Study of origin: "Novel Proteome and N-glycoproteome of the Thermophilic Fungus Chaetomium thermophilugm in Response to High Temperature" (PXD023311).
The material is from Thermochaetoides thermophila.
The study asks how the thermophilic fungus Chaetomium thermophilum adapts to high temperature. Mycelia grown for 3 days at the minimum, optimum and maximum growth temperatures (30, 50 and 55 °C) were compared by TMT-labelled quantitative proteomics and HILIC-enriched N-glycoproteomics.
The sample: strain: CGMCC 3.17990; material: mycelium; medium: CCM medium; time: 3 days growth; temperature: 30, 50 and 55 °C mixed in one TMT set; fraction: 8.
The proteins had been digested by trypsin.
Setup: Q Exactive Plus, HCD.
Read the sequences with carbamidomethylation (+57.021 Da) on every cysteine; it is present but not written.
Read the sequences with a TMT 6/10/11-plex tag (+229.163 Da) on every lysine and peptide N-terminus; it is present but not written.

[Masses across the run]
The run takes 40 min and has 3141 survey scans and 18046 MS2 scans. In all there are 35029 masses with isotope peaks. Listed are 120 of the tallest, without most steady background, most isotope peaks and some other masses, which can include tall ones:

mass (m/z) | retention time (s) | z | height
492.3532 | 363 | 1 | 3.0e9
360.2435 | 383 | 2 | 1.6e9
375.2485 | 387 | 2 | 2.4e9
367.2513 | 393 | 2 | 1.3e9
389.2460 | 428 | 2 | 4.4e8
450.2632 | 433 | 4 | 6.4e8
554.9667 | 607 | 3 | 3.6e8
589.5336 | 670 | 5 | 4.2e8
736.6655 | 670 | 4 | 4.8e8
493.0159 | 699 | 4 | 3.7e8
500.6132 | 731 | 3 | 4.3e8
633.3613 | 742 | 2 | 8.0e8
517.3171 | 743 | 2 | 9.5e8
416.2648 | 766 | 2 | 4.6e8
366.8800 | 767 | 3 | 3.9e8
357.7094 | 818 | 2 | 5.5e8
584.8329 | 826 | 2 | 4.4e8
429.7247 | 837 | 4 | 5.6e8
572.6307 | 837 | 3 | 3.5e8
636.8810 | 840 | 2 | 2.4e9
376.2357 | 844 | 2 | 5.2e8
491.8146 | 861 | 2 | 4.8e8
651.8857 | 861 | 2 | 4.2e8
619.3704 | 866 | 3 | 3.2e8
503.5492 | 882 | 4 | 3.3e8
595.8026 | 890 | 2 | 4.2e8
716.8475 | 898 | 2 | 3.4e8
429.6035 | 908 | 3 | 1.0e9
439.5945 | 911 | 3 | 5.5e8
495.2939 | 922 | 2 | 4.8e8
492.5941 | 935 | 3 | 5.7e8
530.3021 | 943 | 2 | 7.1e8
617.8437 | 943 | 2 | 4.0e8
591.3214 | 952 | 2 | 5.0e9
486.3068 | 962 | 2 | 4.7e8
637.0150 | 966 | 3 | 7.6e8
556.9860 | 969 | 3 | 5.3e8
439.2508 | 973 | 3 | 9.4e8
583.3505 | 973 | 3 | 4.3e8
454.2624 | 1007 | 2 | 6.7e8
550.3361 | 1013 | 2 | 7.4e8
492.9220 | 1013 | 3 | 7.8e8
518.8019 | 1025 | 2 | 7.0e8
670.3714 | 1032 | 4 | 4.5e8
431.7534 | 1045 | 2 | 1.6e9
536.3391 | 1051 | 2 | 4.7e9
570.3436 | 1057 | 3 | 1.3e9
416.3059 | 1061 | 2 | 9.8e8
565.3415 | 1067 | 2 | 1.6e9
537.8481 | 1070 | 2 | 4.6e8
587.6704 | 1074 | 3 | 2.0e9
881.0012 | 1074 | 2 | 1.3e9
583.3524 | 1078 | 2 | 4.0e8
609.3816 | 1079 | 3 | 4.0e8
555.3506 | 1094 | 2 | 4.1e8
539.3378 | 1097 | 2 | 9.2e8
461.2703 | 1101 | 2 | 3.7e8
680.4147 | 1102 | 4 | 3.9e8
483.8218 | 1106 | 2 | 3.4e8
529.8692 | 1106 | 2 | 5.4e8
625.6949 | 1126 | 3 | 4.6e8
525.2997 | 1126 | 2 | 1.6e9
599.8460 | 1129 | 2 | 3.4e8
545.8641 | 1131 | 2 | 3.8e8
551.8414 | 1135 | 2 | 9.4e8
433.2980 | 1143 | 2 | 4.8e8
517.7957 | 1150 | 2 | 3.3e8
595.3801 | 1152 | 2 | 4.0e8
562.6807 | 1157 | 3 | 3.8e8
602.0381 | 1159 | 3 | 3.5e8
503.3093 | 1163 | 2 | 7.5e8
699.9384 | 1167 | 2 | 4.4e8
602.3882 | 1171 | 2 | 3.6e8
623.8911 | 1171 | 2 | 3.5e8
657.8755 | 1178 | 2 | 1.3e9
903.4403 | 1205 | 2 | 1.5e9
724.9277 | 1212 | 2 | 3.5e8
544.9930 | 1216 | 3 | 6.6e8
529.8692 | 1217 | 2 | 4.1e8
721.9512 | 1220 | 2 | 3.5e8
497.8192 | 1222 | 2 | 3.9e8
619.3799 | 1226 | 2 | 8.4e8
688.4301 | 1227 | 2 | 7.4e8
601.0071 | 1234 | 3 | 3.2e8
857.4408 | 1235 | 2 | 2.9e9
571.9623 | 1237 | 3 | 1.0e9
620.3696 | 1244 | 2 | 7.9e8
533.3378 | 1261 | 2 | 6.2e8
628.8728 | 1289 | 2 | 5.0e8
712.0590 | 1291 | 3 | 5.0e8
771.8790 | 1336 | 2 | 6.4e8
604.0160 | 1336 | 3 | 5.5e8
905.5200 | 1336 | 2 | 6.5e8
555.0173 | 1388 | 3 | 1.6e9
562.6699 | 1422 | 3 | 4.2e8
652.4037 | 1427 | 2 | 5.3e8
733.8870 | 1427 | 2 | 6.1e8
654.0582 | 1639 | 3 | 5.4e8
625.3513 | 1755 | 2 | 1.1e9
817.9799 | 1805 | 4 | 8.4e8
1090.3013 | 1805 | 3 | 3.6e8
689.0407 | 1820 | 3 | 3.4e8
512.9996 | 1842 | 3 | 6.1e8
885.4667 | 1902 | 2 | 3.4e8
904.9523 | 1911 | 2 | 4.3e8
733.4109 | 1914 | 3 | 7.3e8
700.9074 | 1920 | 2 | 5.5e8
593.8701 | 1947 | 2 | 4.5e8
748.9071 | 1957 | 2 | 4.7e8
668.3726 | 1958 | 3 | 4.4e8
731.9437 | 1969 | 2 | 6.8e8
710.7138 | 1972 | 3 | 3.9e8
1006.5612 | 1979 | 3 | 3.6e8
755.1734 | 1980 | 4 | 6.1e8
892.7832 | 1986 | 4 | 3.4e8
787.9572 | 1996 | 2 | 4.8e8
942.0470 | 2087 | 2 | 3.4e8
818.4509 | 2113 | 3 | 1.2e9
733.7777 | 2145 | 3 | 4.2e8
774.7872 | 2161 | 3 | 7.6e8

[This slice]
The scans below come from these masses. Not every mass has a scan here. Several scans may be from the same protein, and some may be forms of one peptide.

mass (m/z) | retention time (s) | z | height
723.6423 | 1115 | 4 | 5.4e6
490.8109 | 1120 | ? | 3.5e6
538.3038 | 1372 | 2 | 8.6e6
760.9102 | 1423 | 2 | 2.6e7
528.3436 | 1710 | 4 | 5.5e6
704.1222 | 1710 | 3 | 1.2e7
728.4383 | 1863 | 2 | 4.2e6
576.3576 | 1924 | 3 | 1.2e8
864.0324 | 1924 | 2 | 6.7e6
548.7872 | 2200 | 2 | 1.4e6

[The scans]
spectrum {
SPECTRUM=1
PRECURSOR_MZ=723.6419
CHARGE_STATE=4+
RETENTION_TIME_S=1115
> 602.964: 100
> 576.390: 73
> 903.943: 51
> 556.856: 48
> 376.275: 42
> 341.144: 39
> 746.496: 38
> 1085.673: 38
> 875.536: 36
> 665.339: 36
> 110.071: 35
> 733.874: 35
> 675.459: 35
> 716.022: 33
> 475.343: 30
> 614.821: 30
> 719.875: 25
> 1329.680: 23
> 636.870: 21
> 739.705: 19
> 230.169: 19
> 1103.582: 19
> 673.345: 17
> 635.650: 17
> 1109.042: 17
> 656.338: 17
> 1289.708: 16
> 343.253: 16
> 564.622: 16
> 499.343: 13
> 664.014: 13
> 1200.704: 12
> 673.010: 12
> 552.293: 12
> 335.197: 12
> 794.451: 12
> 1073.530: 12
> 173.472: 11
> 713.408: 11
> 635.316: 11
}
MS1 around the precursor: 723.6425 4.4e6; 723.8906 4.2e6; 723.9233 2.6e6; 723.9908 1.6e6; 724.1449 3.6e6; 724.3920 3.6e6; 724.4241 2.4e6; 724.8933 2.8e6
Candidate peptides:
1) ARPDESTIETHPQDPIEAVTVK (prob. 0.99)
Source protein: Inosine/uridine-preferring nucleoside hydrolase domain-containing protein (CTHT_0060110, G0SEY2, Chaetomium thermophilum)
Fragment assignments: y1 at 376.275, y2 at 475.343, y3 at 576.390, y4 at 675.459, y5 at 746.496, y6 at 875.536, y8 at 1085.673, y9 at 1200.704, y11^2 at 713.408, b4^2 at 335.197, b9^2 at 614.821, b10 at 1329.680, b10^2 at 665.339, b11^2 at 733.874, b13^3 at 564.622, b14^2 at 903.943, b14^3 at 602.964, b15^3 at 635.316, b16^3 at 673.010, b17^2 at 1073.530, b17^3 at 716.022, b18^2 at 1109.042, b18^3 at 739.705, y18-NH3^2 at 1103.582, b10-H2O^2 at 656.338, internal PQD at 341.144, immonium H at 110.071, whole tag at 230.169, b15^3 iso1 at 635.650, b16^3 iso1 at 673.345

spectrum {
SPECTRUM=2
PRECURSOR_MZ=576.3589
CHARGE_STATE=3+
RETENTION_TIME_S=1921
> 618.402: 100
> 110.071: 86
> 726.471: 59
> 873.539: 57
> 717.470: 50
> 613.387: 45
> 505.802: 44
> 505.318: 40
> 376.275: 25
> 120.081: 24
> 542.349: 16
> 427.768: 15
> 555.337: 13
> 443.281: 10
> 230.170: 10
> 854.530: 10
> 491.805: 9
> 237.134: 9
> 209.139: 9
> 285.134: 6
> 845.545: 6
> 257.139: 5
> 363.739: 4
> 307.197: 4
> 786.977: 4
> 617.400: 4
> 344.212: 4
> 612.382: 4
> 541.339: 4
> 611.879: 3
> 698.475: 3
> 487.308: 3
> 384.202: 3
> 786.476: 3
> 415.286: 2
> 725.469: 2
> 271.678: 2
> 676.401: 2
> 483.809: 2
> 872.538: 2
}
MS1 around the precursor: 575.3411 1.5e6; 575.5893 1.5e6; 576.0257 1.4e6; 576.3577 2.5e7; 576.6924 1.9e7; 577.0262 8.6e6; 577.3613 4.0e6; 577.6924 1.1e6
Candidate peptides:
1) NVVALFHVLEK (prob. 0.99)
Source protein: Inosine/uridine-preferring nucleoside hydrolase domain-containing protein (CTHT_0060110, G0SEY2, Chaetomium thermophilum)
Fragment assignments: y1 at 376.275, y2 at 505.318, y3 at 618.402, y4 at 717.470, y5 at 854.530, y5^2 at 427.768, b1 at 344.212, b2 at 443.281, b3 at 542.349, b4 at 613.387, b5 at 726.471, b6 at 873.539, b7^2 at 505.802, b8^2 at 555.337, b9^2 at 611.879, b10^2 at 676.401, y2-H2O at 487.308, a2 at 415.286, a5 at 698.475, a6 at 845.545, internal HV-CO at 209.139, internal HV at 237.134, internal FH-CO at 257.139, internal FH at 285.134, internal FHV at 384.202, immonium H at 110.071, immonium F at 120.081, whole tag at 230.170, b9^2 iso1 at 612.382

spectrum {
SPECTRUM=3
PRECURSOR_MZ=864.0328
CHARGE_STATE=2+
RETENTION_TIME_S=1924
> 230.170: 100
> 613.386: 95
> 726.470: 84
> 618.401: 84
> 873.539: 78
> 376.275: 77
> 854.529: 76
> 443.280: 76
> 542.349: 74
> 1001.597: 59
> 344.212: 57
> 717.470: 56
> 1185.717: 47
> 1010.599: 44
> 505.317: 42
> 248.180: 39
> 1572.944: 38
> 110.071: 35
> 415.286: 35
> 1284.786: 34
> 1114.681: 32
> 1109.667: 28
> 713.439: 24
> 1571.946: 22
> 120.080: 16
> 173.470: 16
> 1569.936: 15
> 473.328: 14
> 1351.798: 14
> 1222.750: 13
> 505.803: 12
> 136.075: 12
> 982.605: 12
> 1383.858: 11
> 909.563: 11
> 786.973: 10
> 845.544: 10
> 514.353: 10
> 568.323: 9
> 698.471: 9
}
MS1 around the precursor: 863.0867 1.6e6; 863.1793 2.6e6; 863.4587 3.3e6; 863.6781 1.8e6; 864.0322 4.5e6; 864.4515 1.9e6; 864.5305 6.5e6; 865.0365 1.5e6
Same neutral mass as scan 2, at another charge and at about the same time. Shared peaks include scan 2's b5, b6, b7^2, y1, y2, y3, y4 and y5.
Candidate peptides:
1) NVVALFHVLEK (prob. 0.99)
Source protein: Inosine/uridine-preferring nucleoside hydrolase domain-containing protein (CTHT_0060110, G0SEY2, Chaetomium thermophilum)
Fragment assignments: y1 at 376.275, y2 at 505.317, y3 at 618.401, y4 at 717.470, y5 at 854.529, y6 at 1001.597, y7 at 1114.681, y8 at 1185.717, y9 at 1284.786, y10 at 1383.858, b1 at 344.212, b2 at 443.280, b3 at 542.349, b4 at 613.386, b5 at 726.470, b6 at 873.539, b7 at 1010.599, b7^2 at 505.803, b8 at 1109.667, b9 at 1222.750, b10 at 1351.798, a2 at 415.286, a3 at 514.353, a5 at 698.471, a6 at 845.544, a7 at 982.605, immonium H at 110.071, immonium F at 120.080, whole tag at 230.170

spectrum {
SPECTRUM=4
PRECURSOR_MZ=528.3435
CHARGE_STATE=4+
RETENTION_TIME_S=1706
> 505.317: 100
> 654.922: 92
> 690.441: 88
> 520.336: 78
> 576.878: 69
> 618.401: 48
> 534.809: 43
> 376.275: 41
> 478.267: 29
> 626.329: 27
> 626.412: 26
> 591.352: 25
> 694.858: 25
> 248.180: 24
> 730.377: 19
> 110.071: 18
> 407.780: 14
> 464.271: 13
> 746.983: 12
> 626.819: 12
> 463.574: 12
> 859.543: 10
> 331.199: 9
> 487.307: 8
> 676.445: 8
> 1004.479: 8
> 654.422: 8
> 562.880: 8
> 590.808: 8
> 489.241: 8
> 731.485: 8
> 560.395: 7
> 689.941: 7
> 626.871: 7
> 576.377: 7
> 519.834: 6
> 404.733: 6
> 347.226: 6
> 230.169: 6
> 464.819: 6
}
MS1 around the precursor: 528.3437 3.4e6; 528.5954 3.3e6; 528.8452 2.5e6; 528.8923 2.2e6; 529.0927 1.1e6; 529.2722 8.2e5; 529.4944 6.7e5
Candidate peptides:
1) KINPQIVGALIEK (prob. 0.99)
Source protein: Putative TATA binding protein interacting protein (CTHT_0027780, G0S784, Chaetomium thermophilum)
Fragment assignments: y1 at 376.275, y2 at 505.317, y3 at 618.401, y4 at 731.485, y6 at 859.543, b3^2 at 407.780, b5^2 at 520.336, b6^2 at 576.878, b7^2 at 626.412, b8^2 at 654.922, b9^2 at 690.441, b10^2 at 746.983, y2-H2O at 487.307, whole tag at 230.169

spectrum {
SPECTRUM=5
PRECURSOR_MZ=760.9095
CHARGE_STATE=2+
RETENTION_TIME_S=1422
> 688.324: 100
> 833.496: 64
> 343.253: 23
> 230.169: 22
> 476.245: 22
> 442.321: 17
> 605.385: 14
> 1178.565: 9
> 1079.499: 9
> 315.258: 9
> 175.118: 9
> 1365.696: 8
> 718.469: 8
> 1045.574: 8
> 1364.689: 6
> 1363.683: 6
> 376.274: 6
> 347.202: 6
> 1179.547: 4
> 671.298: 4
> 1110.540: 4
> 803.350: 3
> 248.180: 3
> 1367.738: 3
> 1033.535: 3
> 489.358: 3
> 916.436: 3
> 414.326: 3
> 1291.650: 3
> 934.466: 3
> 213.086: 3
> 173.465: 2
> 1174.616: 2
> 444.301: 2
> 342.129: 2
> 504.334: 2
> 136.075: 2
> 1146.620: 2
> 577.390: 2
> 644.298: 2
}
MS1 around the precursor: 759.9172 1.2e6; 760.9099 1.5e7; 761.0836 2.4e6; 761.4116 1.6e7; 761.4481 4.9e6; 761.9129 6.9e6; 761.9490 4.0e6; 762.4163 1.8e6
Candidate peptides:
1) LVYIDPDETAR (prob. 0.99)
Source protein: Putative TATA binding protein interacting protein (CTHT_0027780, G0S784, Chaetomium thermophilum)
Fragment assignments: y1 at 175.118, y3 at 347.202, y4 at 476.245, y6 at 688.324, y7 at 803.350, y8 at 916.436, y9 at 1079.499, y10 at 1178.565, b1 at 343.253, b2 at 442.321, b3 at 605.385, b4 at 718.469, b5 at 833.496, b7 at 1045.574, b8 at 1174.616, y6-NH3 at 671.298, a1 at 315.258, a2 at 414.326, a3 at 577.390, a8 at 1146.620, internal DP at 213.086, internal PDE at 342.129, immonium Y at 136.075, whole tag at 230.169

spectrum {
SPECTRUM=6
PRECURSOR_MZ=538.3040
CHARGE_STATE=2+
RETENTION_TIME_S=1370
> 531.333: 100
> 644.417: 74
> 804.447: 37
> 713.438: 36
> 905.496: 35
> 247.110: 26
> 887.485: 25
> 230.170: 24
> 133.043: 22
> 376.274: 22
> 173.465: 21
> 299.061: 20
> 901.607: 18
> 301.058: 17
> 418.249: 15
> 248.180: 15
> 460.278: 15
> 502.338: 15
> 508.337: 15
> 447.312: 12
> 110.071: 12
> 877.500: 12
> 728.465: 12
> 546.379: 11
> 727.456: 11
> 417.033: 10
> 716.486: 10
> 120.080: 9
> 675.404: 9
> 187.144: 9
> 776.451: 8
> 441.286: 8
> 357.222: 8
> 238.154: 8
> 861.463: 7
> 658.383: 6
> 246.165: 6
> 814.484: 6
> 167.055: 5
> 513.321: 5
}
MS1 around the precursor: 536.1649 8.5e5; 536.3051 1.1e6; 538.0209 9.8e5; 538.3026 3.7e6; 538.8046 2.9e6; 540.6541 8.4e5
Candidate peptides: no reliable match

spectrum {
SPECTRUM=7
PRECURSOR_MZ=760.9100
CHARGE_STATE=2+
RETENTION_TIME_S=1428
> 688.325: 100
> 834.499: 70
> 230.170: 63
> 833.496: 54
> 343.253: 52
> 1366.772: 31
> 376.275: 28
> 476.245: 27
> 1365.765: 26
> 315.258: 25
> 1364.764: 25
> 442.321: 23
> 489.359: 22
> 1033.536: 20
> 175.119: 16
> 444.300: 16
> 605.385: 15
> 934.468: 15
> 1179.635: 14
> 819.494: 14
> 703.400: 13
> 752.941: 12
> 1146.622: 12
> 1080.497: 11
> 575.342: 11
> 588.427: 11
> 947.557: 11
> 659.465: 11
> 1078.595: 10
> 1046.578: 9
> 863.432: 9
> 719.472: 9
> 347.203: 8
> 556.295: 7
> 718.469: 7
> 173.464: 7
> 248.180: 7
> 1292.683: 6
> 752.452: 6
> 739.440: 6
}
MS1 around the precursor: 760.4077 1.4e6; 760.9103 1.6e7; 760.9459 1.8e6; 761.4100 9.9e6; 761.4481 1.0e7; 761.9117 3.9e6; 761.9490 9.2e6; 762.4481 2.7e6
Same precursor as scan 5 and at about the same time. Recurring here: scan 5's b2, b3, b4, b5, y1, y3, y4 and y6.
Candidate peptides:
1) LVYIDPDETAR (prob. 0.99)
Source protein: Putative TATA binding protein interacting protein (CTHT_0027780, G0S784, Chaetomium thermophilum)
Fragment assignments: y1 at 175.119, y3 at 347.203, y4 at 476.245, y6 at 688.325, b1 at 343.253, b2 at 442.321, b3 at 605.385, b4 at 718.469, b5 at 833.496, a1 at 315.258, whole tag at 230.170

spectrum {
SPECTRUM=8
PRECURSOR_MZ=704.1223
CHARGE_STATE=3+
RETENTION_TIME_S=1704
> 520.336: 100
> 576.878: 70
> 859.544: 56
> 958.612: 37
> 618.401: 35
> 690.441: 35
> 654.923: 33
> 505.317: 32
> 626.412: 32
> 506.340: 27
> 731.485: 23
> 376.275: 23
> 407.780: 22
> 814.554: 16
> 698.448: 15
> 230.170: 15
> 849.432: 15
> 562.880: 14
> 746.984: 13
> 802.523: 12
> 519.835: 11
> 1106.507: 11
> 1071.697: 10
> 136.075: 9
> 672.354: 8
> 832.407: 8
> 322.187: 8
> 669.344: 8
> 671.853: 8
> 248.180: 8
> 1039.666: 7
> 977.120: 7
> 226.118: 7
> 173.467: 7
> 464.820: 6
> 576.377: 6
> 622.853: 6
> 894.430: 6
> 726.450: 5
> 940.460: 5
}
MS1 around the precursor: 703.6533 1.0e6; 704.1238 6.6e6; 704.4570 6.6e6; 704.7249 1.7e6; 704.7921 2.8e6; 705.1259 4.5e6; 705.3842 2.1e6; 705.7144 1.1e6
Same neutral mass as scan 4, in a different charge state and at about the same time. Shared peaks include that scan's b8^2, b9^2, b10^2, y1, y2, y3, y4 and y6.
Candidate peptides:
1) KINPQIVGALIEK (prob. 0.99)
Source protein: Putative TATA binding protein interacting protein (CTHT_0027780, G0S784, Chaetomium thermophilum)
Fragment assignments: y1 at 376.275, y2 at 505.317, y3 at 618.401, y4 at 731.485, y5 at 802.523, y6 at 859.544, y7 at 958.612, y8 at 1071.697, b3 at 814.554, b3^2 at 407.780, b5 at 1039.666, b5^2 at 520.336, b6^2 at 576.878, b7^2 at 626.412, b8^2 at 654.923, b9^2 at 690.441, b10^2 at 746.984, precursor-NH3^3 at 698.448, internal PQ at 226.118, whole tag at 230.170

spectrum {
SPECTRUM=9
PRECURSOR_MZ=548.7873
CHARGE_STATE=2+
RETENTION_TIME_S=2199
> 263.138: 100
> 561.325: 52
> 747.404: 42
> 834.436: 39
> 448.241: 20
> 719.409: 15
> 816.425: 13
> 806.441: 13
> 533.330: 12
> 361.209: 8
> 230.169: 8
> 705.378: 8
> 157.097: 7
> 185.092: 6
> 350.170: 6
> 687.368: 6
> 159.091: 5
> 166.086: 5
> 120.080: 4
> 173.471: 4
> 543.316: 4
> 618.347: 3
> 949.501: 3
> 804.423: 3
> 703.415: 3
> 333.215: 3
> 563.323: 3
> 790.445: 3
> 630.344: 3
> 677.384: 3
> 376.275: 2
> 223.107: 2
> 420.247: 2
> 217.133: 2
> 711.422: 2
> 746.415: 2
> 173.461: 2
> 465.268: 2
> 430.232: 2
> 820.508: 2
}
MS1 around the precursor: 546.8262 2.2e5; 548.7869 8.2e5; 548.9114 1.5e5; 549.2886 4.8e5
Candidate peptides: unidentified

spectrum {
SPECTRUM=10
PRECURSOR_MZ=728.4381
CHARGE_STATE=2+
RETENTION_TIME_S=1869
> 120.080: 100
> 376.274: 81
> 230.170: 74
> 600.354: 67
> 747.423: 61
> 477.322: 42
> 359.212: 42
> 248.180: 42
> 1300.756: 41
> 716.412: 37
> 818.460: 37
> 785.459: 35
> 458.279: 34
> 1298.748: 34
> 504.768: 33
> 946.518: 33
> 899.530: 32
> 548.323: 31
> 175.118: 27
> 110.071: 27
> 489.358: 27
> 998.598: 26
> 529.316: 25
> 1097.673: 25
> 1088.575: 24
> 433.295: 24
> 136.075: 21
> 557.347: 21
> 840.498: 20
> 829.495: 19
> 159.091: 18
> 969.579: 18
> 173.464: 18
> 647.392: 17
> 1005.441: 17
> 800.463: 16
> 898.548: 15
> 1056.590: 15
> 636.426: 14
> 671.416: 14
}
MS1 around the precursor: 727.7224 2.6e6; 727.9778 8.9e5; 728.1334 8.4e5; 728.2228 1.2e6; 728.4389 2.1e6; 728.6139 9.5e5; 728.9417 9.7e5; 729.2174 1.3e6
Candidate peptides:
1) EVVVELAAQLR (prob. 0.99)
Source protein: Putative TATA binding protein interacting protein (CTHT_0027780, G0S784, Chaetomium thermophilum)
Fragment assignments: y1 at 175.118, y6 at 671.416, y7 at 800.463, y8 at 899.530, y9 at 998.598, y10 at 1097.673, b1 at 359.212, b2 at 458.279, b3 at 557.347, b5 at 785.459, b6 at 898.548, b7 at 969.579, whole tag at 230.170

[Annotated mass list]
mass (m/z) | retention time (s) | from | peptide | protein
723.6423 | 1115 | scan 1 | ARPDESTIETHPQDPIEAVTVK | Inosine/uridine-preferring nucleoside hydrolase domain-containing protein (G0SEY2)
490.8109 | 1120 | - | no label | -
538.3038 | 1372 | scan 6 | no label | -
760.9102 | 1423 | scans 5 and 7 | LVYIDPDETAR | Putative TATA binding protein interacting protein (G0S784)
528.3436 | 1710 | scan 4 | KINPQIVGALIEK | Putative TATA binding protein interacting protein (G0S784)
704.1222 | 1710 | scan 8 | KINPQIVGALIEK | Putative TATA binding protein interacting protein (G0S784)
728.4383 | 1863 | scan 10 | EVVVELAAQLR | Putative TATA binding protein interacting protein (G0S784)
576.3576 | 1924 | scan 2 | NVVALFHVLEK | Inosine/uridine-preferring nucleoside hydrolase domain-containing protein (G0SEY2)
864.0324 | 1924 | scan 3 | NVVALFHVLEK | Inosine/uridine-preferring nucleoside hydrolase domain-containing protein (G0SEY2)
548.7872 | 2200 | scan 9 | no label | -

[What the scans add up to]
- Scans 1, 2 and 3: 2 peptides of Inosine/uridine-preferring nucleoside hydrolase domain-containing protein (CTHT_0060110, G0SEY2, Chaetomium thermophilum). These scans cover residues 52-62 and 371-392 of its 434 residues.
- Scans 4, 5, 7, 8 and 10: 3 peptides of Putative TATA binding protein interacting protein (CTHT_0027780, G0S784, Chaetomium thermophilum). These scans cover residues 87-99, 775-785 and 1243-1253 of its 1353 residues.